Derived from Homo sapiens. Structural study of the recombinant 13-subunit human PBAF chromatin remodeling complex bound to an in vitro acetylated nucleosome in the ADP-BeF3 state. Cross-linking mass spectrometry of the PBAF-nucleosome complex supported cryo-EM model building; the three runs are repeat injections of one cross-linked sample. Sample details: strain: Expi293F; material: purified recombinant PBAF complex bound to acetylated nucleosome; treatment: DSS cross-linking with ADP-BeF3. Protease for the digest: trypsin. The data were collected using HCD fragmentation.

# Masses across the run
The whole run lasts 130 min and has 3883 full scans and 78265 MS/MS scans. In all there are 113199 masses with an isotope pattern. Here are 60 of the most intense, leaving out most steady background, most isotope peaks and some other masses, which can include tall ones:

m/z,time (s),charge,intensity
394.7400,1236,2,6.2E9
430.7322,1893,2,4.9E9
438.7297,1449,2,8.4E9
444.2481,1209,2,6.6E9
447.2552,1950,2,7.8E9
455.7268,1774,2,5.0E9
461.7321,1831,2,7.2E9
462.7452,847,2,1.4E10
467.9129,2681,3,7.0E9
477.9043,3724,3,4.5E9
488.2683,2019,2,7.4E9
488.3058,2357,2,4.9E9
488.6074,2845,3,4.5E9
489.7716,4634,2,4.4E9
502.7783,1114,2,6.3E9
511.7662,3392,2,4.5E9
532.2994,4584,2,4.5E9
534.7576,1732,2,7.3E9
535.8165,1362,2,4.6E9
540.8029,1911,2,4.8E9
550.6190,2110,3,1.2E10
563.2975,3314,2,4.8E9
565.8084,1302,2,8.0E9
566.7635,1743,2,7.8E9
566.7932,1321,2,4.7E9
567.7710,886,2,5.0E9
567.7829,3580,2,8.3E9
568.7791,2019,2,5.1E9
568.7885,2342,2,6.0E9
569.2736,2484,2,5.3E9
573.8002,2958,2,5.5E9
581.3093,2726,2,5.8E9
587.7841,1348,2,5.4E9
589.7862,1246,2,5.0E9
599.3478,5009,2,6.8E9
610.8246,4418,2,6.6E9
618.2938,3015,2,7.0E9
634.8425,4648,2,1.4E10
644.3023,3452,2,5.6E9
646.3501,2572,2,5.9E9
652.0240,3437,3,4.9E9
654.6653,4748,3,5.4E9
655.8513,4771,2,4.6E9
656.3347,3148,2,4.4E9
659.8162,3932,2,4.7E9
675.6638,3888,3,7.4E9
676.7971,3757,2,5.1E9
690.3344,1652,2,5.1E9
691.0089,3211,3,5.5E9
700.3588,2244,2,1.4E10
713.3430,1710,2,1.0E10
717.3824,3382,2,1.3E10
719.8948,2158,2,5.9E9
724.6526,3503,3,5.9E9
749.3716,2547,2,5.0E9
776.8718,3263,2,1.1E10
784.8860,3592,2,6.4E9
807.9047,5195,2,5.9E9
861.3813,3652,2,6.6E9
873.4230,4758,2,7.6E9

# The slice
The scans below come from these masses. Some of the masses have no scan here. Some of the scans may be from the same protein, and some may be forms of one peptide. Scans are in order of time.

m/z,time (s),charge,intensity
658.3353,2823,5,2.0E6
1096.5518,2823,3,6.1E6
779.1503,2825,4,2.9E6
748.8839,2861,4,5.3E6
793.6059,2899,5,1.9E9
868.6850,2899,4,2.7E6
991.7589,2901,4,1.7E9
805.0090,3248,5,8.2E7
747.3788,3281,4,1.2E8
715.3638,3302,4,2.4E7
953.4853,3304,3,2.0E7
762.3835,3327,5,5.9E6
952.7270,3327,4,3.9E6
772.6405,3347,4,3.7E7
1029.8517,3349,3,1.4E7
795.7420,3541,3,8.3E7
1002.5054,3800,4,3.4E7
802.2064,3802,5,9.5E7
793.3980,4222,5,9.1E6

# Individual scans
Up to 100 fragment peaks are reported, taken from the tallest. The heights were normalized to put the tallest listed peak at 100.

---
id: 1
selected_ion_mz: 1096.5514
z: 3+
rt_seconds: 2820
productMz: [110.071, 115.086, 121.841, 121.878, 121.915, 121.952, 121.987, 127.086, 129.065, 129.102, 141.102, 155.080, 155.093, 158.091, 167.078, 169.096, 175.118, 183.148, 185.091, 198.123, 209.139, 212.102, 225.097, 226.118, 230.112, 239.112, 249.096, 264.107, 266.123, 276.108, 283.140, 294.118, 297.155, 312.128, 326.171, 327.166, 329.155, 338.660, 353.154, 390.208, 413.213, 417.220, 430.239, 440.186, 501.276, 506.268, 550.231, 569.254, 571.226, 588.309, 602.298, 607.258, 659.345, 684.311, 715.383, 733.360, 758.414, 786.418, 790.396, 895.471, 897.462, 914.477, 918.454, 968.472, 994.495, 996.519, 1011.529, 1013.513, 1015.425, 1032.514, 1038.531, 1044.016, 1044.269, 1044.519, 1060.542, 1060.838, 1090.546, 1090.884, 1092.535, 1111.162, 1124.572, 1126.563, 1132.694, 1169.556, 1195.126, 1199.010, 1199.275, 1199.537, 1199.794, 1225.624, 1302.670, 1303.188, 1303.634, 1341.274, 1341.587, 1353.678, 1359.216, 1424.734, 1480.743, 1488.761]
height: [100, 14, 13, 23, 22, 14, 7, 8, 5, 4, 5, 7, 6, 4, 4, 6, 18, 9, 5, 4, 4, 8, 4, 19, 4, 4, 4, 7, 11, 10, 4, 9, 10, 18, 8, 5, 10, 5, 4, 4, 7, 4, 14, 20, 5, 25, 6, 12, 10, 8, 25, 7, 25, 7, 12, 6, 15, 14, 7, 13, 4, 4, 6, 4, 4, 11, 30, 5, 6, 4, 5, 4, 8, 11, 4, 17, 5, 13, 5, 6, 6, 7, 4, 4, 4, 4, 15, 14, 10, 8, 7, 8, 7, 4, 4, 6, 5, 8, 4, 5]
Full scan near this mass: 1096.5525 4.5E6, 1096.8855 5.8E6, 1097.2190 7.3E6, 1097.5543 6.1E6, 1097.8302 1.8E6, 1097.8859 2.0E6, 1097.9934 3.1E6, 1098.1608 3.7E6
Rank 1: SSHQMLSEIRPQAIEQVQTQTHVASAPASR (prob. 0.99)
Peak assignments:
mz,ion
110.07,imm H
659.35,y7
440.19,b4
226.12,int(PQ)
175.12,y1
312.13,b3
758.41,y8
430.24,y4
1090.88,prec-NH3^3+
895.47,y9
266.12,int(HQ)
996.52,y10
571.23,b5
297.16,int(PQA)
294.12,b3-H2O
588.31,y6
1424.73,y26^2+
1225.62,y12
212.10,int(QT-H2O)
1302.67,y24^2+
413.21,y4-NH3
684.31,b6
733.36,b13^2+
1124.57,y11
169.10,int(AP)
918.45,b16^2+
1353.68,y13
1090.55,prec-H2O^3+
1359.22,y25^2+
501.28,y5
1488.76,y27^2+
327.17,int(ASAP)
1038.53,y28^3+
141.10,int(AP-CO)
230.11,int(QT)
239.11,int(TH)
353.15,int(SHQ)
198.12,int(PQ-CO)
158.09,y1-NH3
1169.56,b10
225.10,int(SH)

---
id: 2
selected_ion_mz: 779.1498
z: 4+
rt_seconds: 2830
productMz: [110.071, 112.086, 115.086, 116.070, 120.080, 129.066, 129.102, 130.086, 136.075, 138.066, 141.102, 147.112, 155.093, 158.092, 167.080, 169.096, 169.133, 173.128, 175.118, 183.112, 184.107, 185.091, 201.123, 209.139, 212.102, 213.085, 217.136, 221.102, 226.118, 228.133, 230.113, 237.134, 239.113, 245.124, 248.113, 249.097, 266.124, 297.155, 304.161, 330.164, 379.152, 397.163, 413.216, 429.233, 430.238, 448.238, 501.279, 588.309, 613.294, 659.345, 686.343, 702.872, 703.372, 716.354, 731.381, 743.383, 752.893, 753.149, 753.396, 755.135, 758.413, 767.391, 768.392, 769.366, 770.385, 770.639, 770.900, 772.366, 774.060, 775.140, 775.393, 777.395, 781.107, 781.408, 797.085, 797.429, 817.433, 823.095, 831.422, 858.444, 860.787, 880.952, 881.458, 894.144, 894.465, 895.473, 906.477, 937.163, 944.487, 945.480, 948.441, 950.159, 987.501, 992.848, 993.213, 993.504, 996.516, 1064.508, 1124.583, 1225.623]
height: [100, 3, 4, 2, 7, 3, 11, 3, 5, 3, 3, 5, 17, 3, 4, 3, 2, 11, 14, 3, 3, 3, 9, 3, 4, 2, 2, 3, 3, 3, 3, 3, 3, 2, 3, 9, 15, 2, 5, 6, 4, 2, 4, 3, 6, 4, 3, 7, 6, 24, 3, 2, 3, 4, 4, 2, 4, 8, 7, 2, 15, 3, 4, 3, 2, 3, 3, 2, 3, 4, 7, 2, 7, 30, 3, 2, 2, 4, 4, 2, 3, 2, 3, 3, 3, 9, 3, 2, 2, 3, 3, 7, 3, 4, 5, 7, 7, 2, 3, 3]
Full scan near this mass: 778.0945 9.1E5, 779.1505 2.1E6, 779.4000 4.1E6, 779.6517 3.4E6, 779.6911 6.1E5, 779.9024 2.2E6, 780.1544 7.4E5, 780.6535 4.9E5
Compared with scan 1, this peptide measures about 174.06 Da lighter. Recurring here: scan 1's y5, y6, y7, y8, y9, y10, y11 and y12. Moved by the same mass, divided by the ion's charge: that scan's b4 to 266.12 (b2 here), b5 to 397.16 (b3 here), b16^2+ to 831.42 (b14^2+ here).
Rank 1: HQMLSEIRPQAIEQVQTQTHVASAPASR (prob. 0.99)
Peak assignments:
mz,ion
110.07,imm H
659.35,y7
266.12,b2
758.41,y8
175.12,y1
173.13,int(LS-CO)
895.47,y9
201.12,int(LS)
249.10,b2-NH3
588.31,y6
950.16,y26^3+
996.52,y10
430.24,y4
330.16,int(LSE)
831.42,b14^2+
413.22,y4-NH3
448.24,y9^2+
992.85,y27^3+
212.10,int(QT-H2O)
379.15,b3-H2O
158.09,y1-NH3
209.14,int(HV-CO)
239.11,int(TH)
767.39,b13^2+
169.10,int(AP)
221.10,int(TH-H2O)
881.46,b15^2+ iso1
226.12,int(PQ)
230.11,int(QT)
248.11,b2-H2O
906.48,y25^3+
141.10,int(AP-CO)
501.28,y5
183.11,int(LS-H2O)
112.09,imm R-NH3
237.13,int(HV)
1124.58,y11
1225.62,y12
228.13,int(QV)
703.37,b12^2+ iso1
397.16,b3
880.95,b15^2+
245.12,y2-NH3
702.87,b12^2+
297.16,int(PQA)

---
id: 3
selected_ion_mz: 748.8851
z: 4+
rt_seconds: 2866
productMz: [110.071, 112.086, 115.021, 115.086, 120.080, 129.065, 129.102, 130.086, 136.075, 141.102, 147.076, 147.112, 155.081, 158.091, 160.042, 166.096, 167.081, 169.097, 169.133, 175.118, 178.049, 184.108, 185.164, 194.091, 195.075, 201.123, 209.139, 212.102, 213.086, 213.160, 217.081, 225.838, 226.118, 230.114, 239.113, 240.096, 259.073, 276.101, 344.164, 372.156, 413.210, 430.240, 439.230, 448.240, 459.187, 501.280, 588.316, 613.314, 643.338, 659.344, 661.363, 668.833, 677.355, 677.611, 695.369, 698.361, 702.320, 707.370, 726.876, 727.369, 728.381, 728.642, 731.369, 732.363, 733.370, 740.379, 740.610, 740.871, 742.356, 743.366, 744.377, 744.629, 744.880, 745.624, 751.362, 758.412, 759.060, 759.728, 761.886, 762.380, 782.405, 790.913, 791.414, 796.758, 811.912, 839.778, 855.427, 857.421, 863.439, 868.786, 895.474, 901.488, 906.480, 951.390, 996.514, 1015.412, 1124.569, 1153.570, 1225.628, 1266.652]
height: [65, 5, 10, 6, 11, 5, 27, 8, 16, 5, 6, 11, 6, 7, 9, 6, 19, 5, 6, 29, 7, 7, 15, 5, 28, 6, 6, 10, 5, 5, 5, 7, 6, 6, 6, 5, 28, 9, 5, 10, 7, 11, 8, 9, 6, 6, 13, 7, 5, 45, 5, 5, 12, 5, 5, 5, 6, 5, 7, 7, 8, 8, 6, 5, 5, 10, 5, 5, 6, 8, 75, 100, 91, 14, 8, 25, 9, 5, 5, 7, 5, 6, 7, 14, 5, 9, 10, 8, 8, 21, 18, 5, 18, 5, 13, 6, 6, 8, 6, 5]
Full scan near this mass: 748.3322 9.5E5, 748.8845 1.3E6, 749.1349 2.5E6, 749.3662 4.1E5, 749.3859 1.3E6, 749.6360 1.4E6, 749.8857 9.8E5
Compared with scan 2, this peptide measures about 121.06 Da lighter. Shared peaks include scan 2's y7, y8, y9, y9^2+, y10, y11, y12 and y25^3+. Moved by the same mass: scan 2's b3 to 276.10 (b2 here).
Rank 1: QM[Oxidation]LSEIRPQAIEQVQTQTHVASAPASR (prob. 0.99)
Peak assignments:
mz,ion
744.63,prec-NH3^4+
744.88,prec-NH3^4+ iso1
744.38,prec-H2O^4+
110.07,imm H
659.34,y7
175.12,y1
259.07,b2-NH3
758.41,y8
868.79,y24^3+
906.48,y25^3+
895.47,y9
796.76,y22^3+
588.32,y6
996.51,y10
677.36,y13^2+
430.24,y4
212.10,b2-CH4SO
372.16,b3-NH3
855.43,y16^2+
759.06,y21^3+
448.24,y9^2+
839.78,y23^3+
276.10,b2
1153.57,b10-NH3
439.23,y9-H2O^2+
857.42,b7-NH3
791.41,y15^2+ iso1
413.21,y4-NH3
762.38,b13-NH3^2+
158.09,y1-NH3
613.31,y12^2+
726.88,y14^2+
201.12,int(LS)
226.12,int(PQ)
230.11,int(QT)
1124.57,y11
1225.63,y12
459.19,b4-NH3
239.11,int(TH)
501.28,y5
790.91,y15^2+
782.41,y15-NH3^2+
668.83,y13-NH3^2+
761.89,b13-H2O^2+
141.10,int(AP-CO)
698.36,b12-NH3^2+
1266.65,b11-NH3
811.91,b14-NH3^2+
217.08,int(SE)
169.10,int(AP)
112.09,imm R-NH3

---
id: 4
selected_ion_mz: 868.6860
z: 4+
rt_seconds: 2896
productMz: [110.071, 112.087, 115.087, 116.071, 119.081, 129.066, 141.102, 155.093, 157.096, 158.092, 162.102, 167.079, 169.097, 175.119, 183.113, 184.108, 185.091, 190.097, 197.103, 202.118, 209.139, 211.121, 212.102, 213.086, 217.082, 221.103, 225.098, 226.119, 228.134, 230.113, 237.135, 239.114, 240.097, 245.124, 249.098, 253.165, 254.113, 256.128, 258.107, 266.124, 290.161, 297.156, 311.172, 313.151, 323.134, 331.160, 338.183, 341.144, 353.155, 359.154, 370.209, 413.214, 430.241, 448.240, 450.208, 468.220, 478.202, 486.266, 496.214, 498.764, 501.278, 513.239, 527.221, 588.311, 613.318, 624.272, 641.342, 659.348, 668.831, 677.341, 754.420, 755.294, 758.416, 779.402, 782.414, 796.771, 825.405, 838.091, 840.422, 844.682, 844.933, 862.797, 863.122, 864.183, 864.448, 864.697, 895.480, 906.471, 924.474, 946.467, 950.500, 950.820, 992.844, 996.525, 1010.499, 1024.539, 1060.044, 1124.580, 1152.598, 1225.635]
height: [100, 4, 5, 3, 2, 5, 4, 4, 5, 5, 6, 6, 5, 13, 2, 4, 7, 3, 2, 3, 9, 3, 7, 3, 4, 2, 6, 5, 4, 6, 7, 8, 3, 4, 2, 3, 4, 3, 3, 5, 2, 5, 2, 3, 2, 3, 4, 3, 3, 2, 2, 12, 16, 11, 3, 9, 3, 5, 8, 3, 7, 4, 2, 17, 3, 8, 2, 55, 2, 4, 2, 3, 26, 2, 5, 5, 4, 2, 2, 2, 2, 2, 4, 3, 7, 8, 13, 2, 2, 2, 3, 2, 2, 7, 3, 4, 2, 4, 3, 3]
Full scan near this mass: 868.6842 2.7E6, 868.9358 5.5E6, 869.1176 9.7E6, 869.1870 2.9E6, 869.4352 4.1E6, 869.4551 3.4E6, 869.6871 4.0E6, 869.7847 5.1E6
Compared with scan 1, the neutral mass is about 184.08 Da heavier. The peaks in common include that scan's y5, y6, y7, y8, y9, y10, y11 and y12. Moved by the same mass, divided by the ion's charge: scan 1's b3 to 496.21 (b5 here), b4 to 624.27 (b6 here), b13^2+ to 825.41 (b15^2+ here), b16^2+ to 1010.50 (b18^2+ here).
Rank 1: PSSSHQMLSEIRPQAIEQVQTQTHVASAPASR (prob. 0.99)
Peak assignments:
mz,ion
110.07,imm H
659.35,y7
758.42,y8
588.31,y6
430.24,y4
175.12,y1
895.48,y9
413.21,y4-NH3
448.24,y9^2+
209.14,int(HV-CO)
468.22,a5
496.21,b5
624.27,b6
239.11,int(TH)
996.53,y10
501.28,y5
212.10,int(QT-H2O)
237.14,int(HV)
185.09,b2
230.11,int(QT)
225.10,int(SH)
167.08,b2-H2O
266.12,int(HQ)
157.10,a2
226.12,int(PQ)
169.10,int(AP)
297.16,int(PQA)
796.77,y22^3+
486.27,int(SEIR)
158.09,y1-NH3
254.11,b3-H2O
245.12,y2-NH3
677.34,b12^2+
1124.58,y11
338.18,int(THV)
217.08,int(SE)
228.13,int(QV)
141.10,int(AP-CO)
825.41,b15^2+
112.09,imm R-NH3
341.14,b4-H2O
211.12,int(TH-CO)
613.32,y12^2+
478.20,b5-H2O
498.76,y10^2+
353.16,int(SHQ)
258.11,int(EQ)
202.12,int(QT-CO)
256.13,int(SAP)
240.10,int(EQ-H2O)
1010.50,b18^2+
1225.64,y12
864.18,prec-H2O^4+
331.16,a4
1060.04,b19^2+
906.47,y25^3+
221.10,int(TH-H2O)
197.10,int(SH-CO)
641.34,y7-H2O
359.15,b4
946.47,b17^2+
992.84,y27^3+

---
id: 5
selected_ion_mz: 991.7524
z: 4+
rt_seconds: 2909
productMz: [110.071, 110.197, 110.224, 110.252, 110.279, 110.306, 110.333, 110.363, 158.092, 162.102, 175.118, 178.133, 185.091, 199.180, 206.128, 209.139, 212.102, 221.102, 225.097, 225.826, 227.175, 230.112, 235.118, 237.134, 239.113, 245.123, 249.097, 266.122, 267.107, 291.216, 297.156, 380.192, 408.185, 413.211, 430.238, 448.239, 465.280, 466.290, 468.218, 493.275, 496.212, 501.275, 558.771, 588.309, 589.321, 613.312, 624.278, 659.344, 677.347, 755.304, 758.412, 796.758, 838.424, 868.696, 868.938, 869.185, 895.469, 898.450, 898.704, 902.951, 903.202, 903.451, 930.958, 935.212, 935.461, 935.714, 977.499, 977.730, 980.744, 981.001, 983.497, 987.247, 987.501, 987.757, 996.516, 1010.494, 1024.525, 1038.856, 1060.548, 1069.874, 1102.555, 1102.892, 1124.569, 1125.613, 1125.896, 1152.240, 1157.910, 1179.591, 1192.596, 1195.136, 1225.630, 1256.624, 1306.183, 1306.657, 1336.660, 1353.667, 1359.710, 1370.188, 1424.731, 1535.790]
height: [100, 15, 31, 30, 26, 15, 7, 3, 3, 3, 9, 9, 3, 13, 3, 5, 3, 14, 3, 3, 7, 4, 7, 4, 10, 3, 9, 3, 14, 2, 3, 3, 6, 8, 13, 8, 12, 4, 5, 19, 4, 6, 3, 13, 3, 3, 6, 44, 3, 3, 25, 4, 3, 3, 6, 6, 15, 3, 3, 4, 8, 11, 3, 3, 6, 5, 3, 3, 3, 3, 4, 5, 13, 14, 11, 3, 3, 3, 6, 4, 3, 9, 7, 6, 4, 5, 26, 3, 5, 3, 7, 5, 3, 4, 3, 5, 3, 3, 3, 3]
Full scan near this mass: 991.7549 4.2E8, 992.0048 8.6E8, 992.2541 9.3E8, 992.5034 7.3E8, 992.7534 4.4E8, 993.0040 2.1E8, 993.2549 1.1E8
Against scan 4, the neutral mass is about 492.27 Da heavier. Recurring here: scan 4's y8, y9, y9^2+, y10, y11, y12, y12^2+ and y22^3+. Shifted by that mass, divided by the ion's charge: that scan's b17^2+ to 1192.60 (b21^2+ here), b18^2+ to 1256.62 (b22^2+ here).
Rank 1: LIEHPSSSHQMLSEIRPQAIEQVQTQTHVASAPASR (prob. 0.90)
Peak assignments:
mz,ion
110.07,imm H
659.34,y7
1157.91,y32^3+
758.41,y8
493.28,b4
895.47,y9
987.76,prec-NH3^4+ iso1
267.11,int(EH)
221.10,int(TH-H2O)
199.18,a2
987.50,prec-NH3^4+
430.24,y4
588.31,y6
465.28,a4
996.52,y10
903.45,y17-NH3^2+
239.11,int(TH)
175.12,y1
249.10,int(EH-H2O)
1102.89,b29^3+ iso1
903.20,y33^4+ iso1
413.21,y4-NH3
448.24,y9^2+
235.12,int(HP)
1124.57,y11
1225.63,y12
227.18,b2
935.46,y34^4+ iso1
501.28,y5
468.22,int(TQTH)
1353.67,y13
1192.60,b21^2+
987.25,prec-H2O^4+
1256.62,b22^2+
935.71,y34^4+ iso2
209.14,int(HV-CO)
902.95,y33^4+
237.13,int(HV)
796.76,y22^3+
230.11,int(QT)
496.21,int(PSSSH)
613.31,y12^2+
677.35,y13^2+
1102.56,b29^3+
245.12,y2-NH3
266.12,int(HQ)
380.19,int(IEH)
185.09,int(PS)
1336.66,y13-NH3
558.77,b10^2+
297.16,int(PQA)
1370.19,b24^2+
212.10,int(QT-H2O)
935.21,y34^4+
225.10,int(SH)
158.09,y1-NH3
1424.73,y26^2+

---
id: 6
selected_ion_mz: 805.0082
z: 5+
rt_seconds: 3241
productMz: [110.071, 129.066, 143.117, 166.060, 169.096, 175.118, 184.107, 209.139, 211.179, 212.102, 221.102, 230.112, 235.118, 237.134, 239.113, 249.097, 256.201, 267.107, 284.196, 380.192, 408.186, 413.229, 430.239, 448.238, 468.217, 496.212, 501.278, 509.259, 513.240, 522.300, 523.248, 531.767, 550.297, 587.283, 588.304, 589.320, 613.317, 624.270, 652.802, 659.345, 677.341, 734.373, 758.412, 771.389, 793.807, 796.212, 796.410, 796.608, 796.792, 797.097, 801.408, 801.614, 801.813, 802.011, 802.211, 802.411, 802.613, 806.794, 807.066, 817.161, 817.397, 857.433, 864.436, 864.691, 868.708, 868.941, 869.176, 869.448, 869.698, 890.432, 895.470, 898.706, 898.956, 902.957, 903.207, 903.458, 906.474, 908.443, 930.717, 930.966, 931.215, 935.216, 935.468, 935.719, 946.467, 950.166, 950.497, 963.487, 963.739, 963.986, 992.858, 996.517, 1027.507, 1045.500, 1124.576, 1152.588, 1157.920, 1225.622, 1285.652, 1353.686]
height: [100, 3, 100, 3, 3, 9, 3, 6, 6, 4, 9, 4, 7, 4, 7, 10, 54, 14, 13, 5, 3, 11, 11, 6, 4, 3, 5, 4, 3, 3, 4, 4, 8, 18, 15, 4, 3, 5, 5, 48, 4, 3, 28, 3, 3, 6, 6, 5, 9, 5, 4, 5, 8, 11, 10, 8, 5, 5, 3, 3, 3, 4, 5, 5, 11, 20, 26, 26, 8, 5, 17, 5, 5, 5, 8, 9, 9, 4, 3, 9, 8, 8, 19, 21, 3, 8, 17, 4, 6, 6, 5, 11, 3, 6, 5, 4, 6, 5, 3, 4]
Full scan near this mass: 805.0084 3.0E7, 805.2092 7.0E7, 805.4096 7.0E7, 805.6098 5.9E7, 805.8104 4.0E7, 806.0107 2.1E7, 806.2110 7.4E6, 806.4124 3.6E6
Compared with scan 5, the neutral mass is about 57.02 Da heavier. Shared peaks include scan 5's y9^2+, y10, y11, y12, y12^2+, y13, y13^2+ and y32^3+. Moved by the same mass, divided by the ion's charge: scan 5's b2 to 284.20, b4 to 550.30, b10^2+ to 587.28.
Rank 1: [Carbamidomethyl]-LIEHPSSSHQMLSEIRPQAIEQVQTQTHVASAPASR (prob. 0.70); else something unlisted (prob. 0.30)
Peak assignments:
mz,ion
110.07,imm H
143.12,a1
256.20,a2
659.35,y7
758.41,y8
587.28,b10^2+
950.50,y26^3+ iso1
895.47,y9
588.30,y6
267.11,int(EH)
284.20,b2
802.01,prec-H2O^5+ iso3
996.52,y10
430.24,y4
249.10,int(EH-H2O)
906.47,y25^3+
903.46,y17-NH3^2+
221.10,int(TH-H2O)
175.12,y1
950.17,y26^3+
550.30,b4
801.81,prec-H2O^5+ iso2
239.11,int(TH)
235.12,int(HP)
1045.50,b9
448.24,y9^2+
1157.92,y32^3+
209.14,int(HV-CO)
624.27,int(PSSSHQ)
890.43,b8-H2O
652.80,b11^2+
1225.62,y12
902.96,y17-H2O^2+
501.28,y5
801.61,prec-H2O^5+ iso1
1124.58,y11
380.19,int(IEH)
212.10,int(QT-H2O)
230.11,int(QT)
468.22,int(TQTH)
237.13,int(HV)
908.44,b8
801.41,prec-H2O^5+
523.25,b9^2+
1353.69,y13
677.34,y13^2+
496.21,int(PSSSH)
613.32,y12^2+
169.10,int(AP)
771.39,b20^3+
734.37,b6
522.30,a4

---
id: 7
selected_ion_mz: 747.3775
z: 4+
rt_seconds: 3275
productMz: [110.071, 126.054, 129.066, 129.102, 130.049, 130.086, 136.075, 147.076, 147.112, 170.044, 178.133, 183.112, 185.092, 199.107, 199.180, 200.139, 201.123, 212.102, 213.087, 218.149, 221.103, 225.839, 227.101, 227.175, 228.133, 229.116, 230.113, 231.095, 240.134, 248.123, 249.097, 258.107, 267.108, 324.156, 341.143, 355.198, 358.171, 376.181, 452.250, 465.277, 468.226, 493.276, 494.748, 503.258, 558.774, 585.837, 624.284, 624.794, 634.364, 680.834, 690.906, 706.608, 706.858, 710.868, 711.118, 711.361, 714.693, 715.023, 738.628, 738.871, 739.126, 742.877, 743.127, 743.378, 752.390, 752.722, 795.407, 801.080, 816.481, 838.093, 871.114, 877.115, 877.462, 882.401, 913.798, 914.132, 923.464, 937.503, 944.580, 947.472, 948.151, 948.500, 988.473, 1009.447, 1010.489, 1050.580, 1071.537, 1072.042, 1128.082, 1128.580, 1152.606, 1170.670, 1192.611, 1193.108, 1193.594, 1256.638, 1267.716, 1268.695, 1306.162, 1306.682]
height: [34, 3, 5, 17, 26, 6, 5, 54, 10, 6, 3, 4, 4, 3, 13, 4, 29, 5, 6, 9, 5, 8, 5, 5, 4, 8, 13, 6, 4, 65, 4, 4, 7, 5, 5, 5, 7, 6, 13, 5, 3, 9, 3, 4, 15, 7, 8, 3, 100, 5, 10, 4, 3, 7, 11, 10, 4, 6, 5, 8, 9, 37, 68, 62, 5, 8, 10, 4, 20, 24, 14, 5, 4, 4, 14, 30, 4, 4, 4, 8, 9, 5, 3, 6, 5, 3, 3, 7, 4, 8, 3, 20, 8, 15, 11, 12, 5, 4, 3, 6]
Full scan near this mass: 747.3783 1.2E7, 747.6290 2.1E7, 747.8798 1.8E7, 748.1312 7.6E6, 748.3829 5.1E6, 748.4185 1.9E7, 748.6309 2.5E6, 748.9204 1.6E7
Against scan 5, the neutral mass is about 977.50 Da lighter. Shared peaks include that scan's b2, b4, b10^2+, b21^2+ and b22^2+. Moved by the same mass: scan 5's y12 to 248.12 (y2 here).
Rank 1: LIEHPSSSHQMLSEIRPQAIEQVQTQ (prob. 0.99)
Peak assignments:
mz,ion
743.13,prec-NH3^4+
248.12,y2
743.38,prec-NH3^4+ iso1
147.08,y1
742.88,prec-H2O^4+
110.07,imm H
914.13,b24^3+ iso1
201.12,int(LS)
130.05,y1-NH3
838.09,b22^3+
1193.11,b21^2+ iso1
558.77,b10^2+
913.80,b24^3+
871.11,b23^3+
199.18,a2
230.11,y2-H2O
1256.64,b22^2+
795.41,b21^3+
493.28,b4
624.28,b11^2+
1128.58,b20^2+ iso1
1192.61,b21^2+
947.47,b25^3+
752.72,b20^3+ iso1
1072.04,b19^2+ iso1
267.11,int(EH)
358.17,y3-H2O
231.10,y2-NH3
376.18,y3
715.02,b19^3+ iso1
129.07,y1-H2O
465.28,a4
227.18,b2
752.39,b20^3+
680.83,b12^2+
249.10,int(EH-H2O)
183.11,int(LS-H2O)
923.46,b16^2+
714.69,b19^3+
228.13,int(QV)
1128.08,b20^2+
185.09,int(PS)
200.14,int(QV-CO)
258.11,int(EQ)
988.47,b9
1306.16,b23^2+
1071.54,b19^2+
494.75,b9^2+

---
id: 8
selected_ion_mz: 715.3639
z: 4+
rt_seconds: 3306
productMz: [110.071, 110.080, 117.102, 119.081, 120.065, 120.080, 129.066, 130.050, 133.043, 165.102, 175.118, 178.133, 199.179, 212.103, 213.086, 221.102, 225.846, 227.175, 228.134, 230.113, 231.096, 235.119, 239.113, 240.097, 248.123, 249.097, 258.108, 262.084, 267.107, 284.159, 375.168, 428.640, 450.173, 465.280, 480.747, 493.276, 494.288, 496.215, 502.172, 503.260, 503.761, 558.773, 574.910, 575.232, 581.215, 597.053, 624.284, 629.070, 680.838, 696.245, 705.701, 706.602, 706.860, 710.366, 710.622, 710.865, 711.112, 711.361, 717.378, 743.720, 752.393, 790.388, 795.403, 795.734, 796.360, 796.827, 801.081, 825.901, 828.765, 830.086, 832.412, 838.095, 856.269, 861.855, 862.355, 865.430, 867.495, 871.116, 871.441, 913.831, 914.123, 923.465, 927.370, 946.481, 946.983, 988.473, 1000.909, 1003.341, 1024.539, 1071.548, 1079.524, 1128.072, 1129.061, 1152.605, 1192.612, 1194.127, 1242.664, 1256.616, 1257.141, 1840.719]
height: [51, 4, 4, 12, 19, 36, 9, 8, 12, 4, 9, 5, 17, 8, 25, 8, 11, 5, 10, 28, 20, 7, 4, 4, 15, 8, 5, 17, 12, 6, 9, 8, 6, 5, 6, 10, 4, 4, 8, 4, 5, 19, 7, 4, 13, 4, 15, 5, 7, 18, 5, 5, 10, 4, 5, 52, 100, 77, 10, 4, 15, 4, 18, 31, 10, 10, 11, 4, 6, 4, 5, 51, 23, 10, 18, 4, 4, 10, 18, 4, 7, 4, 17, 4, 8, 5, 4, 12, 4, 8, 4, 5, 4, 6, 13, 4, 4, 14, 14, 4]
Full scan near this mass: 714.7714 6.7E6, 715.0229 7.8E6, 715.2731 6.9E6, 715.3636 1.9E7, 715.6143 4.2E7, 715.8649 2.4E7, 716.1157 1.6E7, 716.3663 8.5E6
Relative to scan 7, the neutral mass is about 128.05 Da lighter. Shared peaks include that scan's b19^2+, b20^2+, b20^3+, b21^2+, b21^3+, b22^2+, b22^3+ and b23^3+. Shifted by that mass: that scan's y2 to 120.07 (y1 here), y3 to 248.12 (y2 here).
Rank 1: LIEHPSSSHQMLSEIRPQAIEQVQT (prob. 0.99)
Peak assignments:
mz,ion
711.11,prec-NH3^4+
711.36,prec-NH3^4+ iso1
710.87,prec-H2O^4+
110.07,imm H
838.10,b22^3+
795.73,b21^3+ iso1
230.11,y2-H2O
231.10,y2-NH3
120.07,y1
558.77,b10^2+
795.40,b21^3+
199.18,a2
752.39,b20^3+
248.12,y2
624.28,b11^2+
1256.62,b22^2+
1192.61,b21^2+
267.11,int(EH)
717.38,y6
228.13,int(QV)
871.12,b23^3+
493.28,b4
249.10,int(EH-H2O)
1071.55,b19^2+
235.12,int(HP)
680.84,b12^2+
1152.61,y10-NH3
227.18,b2
1128.07,b20^2+
258.11,int(EQ)
988.47,b9
465.28,a4
239.11,int(EH-CO)
496.22,int(PSSSH)
923.47,b16^2+
240.10,int(EQ-H2O)

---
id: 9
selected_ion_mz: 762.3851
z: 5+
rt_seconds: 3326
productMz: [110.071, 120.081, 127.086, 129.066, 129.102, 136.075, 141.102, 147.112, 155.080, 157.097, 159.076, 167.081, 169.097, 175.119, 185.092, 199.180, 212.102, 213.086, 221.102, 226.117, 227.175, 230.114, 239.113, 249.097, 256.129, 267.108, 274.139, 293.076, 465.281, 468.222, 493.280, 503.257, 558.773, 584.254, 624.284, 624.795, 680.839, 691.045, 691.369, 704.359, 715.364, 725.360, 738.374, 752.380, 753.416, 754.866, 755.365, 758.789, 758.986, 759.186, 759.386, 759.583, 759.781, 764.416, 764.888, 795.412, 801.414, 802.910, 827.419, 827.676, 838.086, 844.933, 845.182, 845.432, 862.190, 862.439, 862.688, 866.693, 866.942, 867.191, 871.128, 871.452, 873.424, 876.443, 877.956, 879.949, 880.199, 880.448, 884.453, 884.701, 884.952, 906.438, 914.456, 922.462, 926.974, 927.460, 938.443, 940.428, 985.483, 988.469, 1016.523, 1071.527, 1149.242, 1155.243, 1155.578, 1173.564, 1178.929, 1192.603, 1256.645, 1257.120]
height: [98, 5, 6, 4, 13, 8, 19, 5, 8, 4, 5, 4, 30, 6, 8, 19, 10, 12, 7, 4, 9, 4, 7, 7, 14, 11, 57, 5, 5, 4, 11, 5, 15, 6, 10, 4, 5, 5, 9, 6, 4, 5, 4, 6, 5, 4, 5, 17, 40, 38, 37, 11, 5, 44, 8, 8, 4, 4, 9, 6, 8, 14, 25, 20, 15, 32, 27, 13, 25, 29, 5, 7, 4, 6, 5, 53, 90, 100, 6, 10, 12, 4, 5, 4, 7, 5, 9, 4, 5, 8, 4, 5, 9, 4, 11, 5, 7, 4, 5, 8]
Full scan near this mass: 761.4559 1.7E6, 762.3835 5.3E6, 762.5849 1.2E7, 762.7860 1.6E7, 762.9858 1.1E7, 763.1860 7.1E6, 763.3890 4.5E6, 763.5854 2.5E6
Against scan 5, this peptide measures about 156.09 Da lighter. Recurring here: that scan's b2, b4, b10^2+, b21^2+ and b22^2+. Shifted by that mass: scan 5's y4 to 274.14 (y3 here).
Rank 1: LIEHPSSSHQMLSEIRPQAIEQVQTQTHVASAPAS (prob. 0.90)
Peak assignments:
mz,ion
110.07,imm H
274.14,y3
758.99,prec-NH3^5+
759.19,prec-NH3^5+ iso1
759.39,prec-NH3^5+ iso2
845.43,b15^2+
199.18,a2
758.79,prec-H2O^5+
558.77,b10^2+
256.13,y3-H2O
1155.58,b31^3+ iso1
759.58,prec-NH3^5+ iso3
493.28,b4
624.28,b11^2+
212.10,int(ASA-H2O)
227.18,b2
988.47,b9
795.41,b21^3+
838.09,b22^3+
1178.93,b32^3+
752.38,b20^3+
704.36,y14-NH3^2+
1256.65,b22^2+
465.28,a4
914.46,b16-H2O^2+
1071.53,b19^2+
680.84,b12^2+
871.13,b23^3+
159.08,y2-H2O
1192.60,b21^2+
230.11,int(ASA)
1155.24,b31^3+
468.22,int(TQTH)

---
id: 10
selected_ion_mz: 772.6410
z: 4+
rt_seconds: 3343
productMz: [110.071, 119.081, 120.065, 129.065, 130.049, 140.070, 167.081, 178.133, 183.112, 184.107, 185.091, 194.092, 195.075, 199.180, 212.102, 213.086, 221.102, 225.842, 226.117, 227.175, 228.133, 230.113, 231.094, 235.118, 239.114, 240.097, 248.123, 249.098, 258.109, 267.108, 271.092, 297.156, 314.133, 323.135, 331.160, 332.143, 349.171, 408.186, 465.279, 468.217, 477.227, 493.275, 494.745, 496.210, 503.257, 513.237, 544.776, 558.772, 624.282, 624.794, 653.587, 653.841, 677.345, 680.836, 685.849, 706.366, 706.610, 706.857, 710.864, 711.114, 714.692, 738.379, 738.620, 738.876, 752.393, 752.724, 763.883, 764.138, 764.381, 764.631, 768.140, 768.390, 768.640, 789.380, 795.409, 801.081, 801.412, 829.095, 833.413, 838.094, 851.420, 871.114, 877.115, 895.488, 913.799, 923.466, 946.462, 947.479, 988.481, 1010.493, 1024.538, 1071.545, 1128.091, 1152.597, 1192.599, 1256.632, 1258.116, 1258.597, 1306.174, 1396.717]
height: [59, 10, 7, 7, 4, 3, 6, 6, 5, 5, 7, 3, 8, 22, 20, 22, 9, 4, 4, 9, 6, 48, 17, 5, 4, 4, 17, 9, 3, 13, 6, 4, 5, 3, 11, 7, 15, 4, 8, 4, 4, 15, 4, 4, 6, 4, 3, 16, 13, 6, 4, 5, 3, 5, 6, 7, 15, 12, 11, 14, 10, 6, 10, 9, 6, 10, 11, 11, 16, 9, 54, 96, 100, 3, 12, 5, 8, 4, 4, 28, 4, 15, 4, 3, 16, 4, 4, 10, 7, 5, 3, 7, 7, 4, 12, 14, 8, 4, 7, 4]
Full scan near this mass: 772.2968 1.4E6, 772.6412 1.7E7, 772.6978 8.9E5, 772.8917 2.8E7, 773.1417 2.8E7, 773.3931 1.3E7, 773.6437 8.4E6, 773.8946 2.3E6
Compared with scan 7, this peptide measures about 101.05 Da heavier. Shared peaks include scan 7's b21^2+, b21^3+, b22^2+, b22^3+, b23^2+, b23^3+, b24^3+ and b25^3+. Moved by the same mass: scan 7's y1 to 248.12 (y2 here), y2 to 349.17 (y3 here), y3 to 477.23 (y4 here).
Rank 1: LIEHPSSSHQMLSEIRPQAIEQVQTQT (prob. 0.99)
Peak assignments:
mz,ion
768.64,prec-NH3^4+ iso1
768.39,prec-NH3^4+
110.07,imm H
768.14,prec-H2O^4+
230.11,y2-H2O
838.09,b22^3+
199.18,a2
248.12,y2
231.09,y2-NH3
558.77,b10^2+
913.80,b24^3+
764.38,b7
349.17,y3
871.11,b23^3+
493.28,b4
1256.63,b22^2+
267.11,int(EH)
1192.60,b21^2+
795.41,b21^3+
331.16,y3-H2O
714.69,b19^3+
947.48,b25^3+
752.72,b20^3+ iso1
227.18,b2
249.10,int(EH-H2O)
465.28,a4
988.48,b9
332.14,y3-NH3
120.07,y1
1071.55,b19^2+
185.09,int(PS)
1306.17,b23^2+
1128.09,b20^2+
228.13,int(QV)
752.39,b20^3+
167.08,int(PS-H2O)
235.12,int(HP)
680.84,b12^2+
923.47,b16^2+
851.42,b8
240.10,int(EQ-H2O)
477.23,y4
494.75,b9^2+
297.16,int(PQA)
226.12,int(PQ)
239.11,int(EH-CO)
258.11,int(EQ)

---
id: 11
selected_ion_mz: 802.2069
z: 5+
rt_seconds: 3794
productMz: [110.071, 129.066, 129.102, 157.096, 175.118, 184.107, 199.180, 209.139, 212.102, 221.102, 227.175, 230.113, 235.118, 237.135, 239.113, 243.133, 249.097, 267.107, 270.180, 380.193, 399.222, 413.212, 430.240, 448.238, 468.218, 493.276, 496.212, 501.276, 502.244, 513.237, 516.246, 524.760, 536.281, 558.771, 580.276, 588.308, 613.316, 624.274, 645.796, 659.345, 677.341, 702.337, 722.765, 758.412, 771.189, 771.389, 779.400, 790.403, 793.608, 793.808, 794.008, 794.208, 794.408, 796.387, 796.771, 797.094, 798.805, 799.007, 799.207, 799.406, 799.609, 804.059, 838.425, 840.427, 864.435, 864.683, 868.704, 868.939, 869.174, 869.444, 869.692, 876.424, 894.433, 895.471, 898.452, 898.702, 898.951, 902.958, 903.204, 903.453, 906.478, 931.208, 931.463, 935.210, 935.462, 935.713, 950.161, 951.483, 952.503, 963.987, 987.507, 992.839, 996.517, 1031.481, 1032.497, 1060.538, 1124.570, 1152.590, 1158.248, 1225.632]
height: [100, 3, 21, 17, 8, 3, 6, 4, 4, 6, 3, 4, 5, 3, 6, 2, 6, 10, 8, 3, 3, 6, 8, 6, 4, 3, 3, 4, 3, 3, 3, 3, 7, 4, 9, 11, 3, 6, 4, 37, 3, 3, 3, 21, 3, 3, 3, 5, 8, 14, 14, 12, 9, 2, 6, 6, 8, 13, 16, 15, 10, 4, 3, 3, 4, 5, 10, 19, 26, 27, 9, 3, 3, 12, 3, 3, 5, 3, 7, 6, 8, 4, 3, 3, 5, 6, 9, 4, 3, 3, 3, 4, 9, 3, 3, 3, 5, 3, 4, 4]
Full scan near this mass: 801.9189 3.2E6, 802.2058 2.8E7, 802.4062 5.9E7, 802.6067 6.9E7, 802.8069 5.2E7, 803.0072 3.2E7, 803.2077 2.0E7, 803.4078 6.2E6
Against scan 5, this peptide measures about 43.02 Da heavier. Shared peaks include scan 5's y8, y9, y9^2+, y10, y11, y12, y12^2+ and y13^2+. Shifted by that mass, divided by the ion's charge: scan 5's b4 to 536.28, b10^2+ to 580.28.
Rank 1: [Carbamyl]-LIEHPSSSHQMLSEIRPQAIEQVQTQTHVASAPASR (prob. 0.90)
Peak assignments:
mz,ion
110.07,imm H
659.35,y7
758.41,y8
129.10,a1
157.10,b1
799.21,prec-NH3^5+ iso2
799.41,prec-NH3^5+ iso3
799.01,prec-NH3^5+ iso1
895.47,y9
588.31,y6
267.11,int(EH)
580.28,b10^2+
950.16,y26^3+
996.52,y10
906.48,y25^3+
175.12,y1
270.18,b2
430.24,y4
798.81,prec-NH3^5+
536.28,b4
221.10,int(TH-H2O)
903.45,y17-NH3^2+
249.10,int(EH-H2O)
448.24,y9^2+
624.27,int(PSSSHQ)
239.11,int(TH)
413.21,y4-NH3
235.12,int(HP)
1124.57,y11
645.80,b11^2+
230.11,int(QT)
501.28,y5
209.14,int(HV-CO)
1225.63,y12
468.22,int(TQTH)
992.84,y27^3+
212.10,int(QT-H2O)
894.43,b8
516.25,b9^2+
677.34,y13^2+
1031.48,b9
380.19,int(IEH)
876.42,b8-H2O
702.34,b12^2+
496.21,int(PSSSH)
237.14,int(HV)
613.32,y12^2+
399.22,b3
902.96,y17-H2O^2+
243.13,int(IE)

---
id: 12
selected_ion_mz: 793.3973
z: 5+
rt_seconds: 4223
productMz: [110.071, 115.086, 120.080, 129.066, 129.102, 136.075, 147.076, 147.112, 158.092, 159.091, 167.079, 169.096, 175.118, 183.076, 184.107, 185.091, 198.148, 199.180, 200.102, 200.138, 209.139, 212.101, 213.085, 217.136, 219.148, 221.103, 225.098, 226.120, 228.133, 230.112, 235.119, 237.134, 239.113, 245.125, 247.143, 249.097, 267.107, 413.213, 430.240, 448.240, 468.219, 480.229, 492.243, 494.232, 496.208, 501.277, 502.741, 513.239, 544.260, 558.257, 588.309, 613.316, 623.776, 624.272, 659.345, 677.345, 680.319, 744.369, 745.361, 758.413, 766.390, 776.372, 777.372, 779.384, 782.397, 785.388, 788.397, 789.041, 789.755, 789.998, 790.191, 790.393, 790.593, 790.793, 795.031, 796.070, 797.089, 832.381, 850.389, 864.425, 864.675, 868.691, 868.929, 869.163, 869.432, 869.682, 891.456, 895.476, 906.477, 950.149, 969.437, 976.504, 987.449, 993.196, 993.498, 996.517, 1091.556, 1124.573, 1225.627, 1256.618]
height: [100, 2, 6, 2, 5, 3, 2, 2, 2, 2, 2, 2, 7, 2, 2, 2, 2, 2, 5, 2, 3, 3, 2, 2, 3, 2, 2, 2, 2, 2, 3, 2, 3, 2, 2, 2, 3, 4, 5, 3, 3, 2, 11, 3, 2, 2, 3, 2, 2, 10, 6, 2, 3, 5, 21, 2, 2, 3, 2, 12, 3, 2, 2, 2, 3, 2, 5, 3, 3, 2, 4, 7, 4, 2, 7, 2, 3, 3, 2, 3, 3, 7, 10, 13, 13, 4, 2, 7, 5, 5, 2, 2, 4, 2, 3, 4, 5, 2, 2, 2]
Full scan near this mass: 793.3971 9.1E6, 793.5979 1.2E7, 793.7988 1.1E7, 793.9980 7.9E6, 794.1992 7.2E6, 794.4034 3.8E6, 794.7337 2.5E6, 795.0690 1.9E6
Rank 1: LIEHPSSSHQ[Ammonia-loss]M[Oxidation]LSEIRPQAIEQVQTQTHVASAPASR (prob. 0.15); else LIEHP[Oxidation]SSSHQ[Ammonia-loss]MLSEIRPQAIEQVQTQTHVASAPASR (prob. 0.05); else LIEH[Oxidation]PSSSHQ[Ammonia-loss]MLSEIRPQAIEQVQTQTHVASAPASR (prob. 0.05); else something unlisted (prob. 0.75)
The site of the modification is ambiguous.
Peak assignments for the leading candidate:
mz,ion
110.07,imm H
659.35,y7
758.41,y8
895.48,y9
175.12,y1
588.31,y6
906.48,y25^3+
430.24,y4
200.10,int(QA)
996.52,y10
413.21,y4-NH3
448.24,y9^2+
212.10,int(QT-H2O)
267.11,int(EH)
623.78,b11^2+
235.12,int(HP)
209.14,int(HV-CO)
239.11,int(TH)
782.40,y15-NH3^2+
468.22,int(TQTH)
501.28,y5
230.11,int(QT)
247.14,b4^2+
225.10,int(SH)
1124.57,y11
228.13,int(QV)
249.10,int(HQ[Ammonia-loss])
221.10,int(HQ[Ammonia-loss]-CO)
185.09,int(PS)
677.35,y13^2+
790.00,prec-NH3^5+
680.32,b12^2+
237.13,int(HV)
1225.63,y12
169.10,int(AP)
245.13,y2-NH3
158.09,y1-NH3
200.14,int(QV-CO)
613.32,y12^2+
199.18,a2
226.12,int(PQ)

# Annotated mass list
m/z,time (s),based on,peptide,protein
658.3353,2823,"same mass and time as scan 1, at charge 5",SSHQMLSEIRPQAIEQVQTQTHVASAPASR,ARID2
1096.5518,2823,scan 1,SSHQMLSEIRPQAIEQVQTQTHVASAPASR,ARID2
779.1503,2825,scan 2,HQMLSEIRPQAIEQVQTQTHVASAPASR,ARID2
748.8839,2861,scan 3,QM[Oxidation]LSEIRPQAIEQVQTQTHVASAPASR,ARID2
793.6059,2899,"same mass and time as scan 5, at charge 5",LIEHPSSSHQMLSEIRPQAIEQVQTQTHVASAPASR,ARID2
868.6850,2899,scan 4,PSSSHQMLSEIRPQAIEQVQTQTHVASAPASR,ARID2
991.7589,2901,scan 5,LIEHPSSSHQMLSEIRPQAIEQVQTQTHVASAPASR,ARID2
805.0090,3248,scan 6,[Carbamidomethyl]-LIEHPSSSHQMLSEIRPQAIEQVQTQTHVASAPASR (uncertain),"ARID2, if the peptide is right"
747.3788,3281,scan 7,LIEHPSSSHQMLSEIRPQAIEQVQTQ,ARID2
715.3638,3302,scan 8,LIEHPSSSHQMLSEIRPQAIEQVQT,ARID2
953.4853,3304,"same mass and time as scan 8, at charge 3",LIEHPSSSHQMLSEIRPQAIEQVQT,ARID2
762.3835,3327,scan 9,LIEHPSSSHQMLSEIRPQAIEQVQTQTHVASAPAS,ARID2
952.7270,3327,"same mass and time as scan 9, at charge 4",LIEHPSSSHQMLSEIRPQAIEQVQTQTHVASAPAS,ARID2
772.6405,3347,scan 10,LIEHPSSSHQMLSEIRPQAIEQVQTQT,ARID2
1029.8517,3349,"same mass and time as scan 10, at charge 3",LIEHPSSSHQMLSEIRPQAIEQVQTQT,ARID2
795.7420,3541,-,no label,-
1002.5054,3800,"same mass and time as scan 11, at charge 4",[Carbamyl]-LIEHPSSSHQMLSEIRPQAIEQVQTQTHVASAPASR,ARID2
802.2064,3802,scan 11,[Carbamyl]-LIEHPSSSHQMLSEIRPQAIEQVQTQTHVASAPASR,ARID2
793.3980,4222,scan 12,LIEHPSSSHQ[Ammonia-loss]M[Oxidation]LSEIRPQAIEQVQTQTHVASAPASR (only a guess),"ARID2, if the peptide is right"

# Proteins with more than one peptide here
- Scans 1, 2, 3, 4, 5, 7, 8, 9, 10 and 11: 9 peptides of AT-rich interactive domain-containing protein 2 (ARID2, Q68CP9). These scans cover residues 467-502 of its 1835 residues. Scans 6 and 12 may belong here too.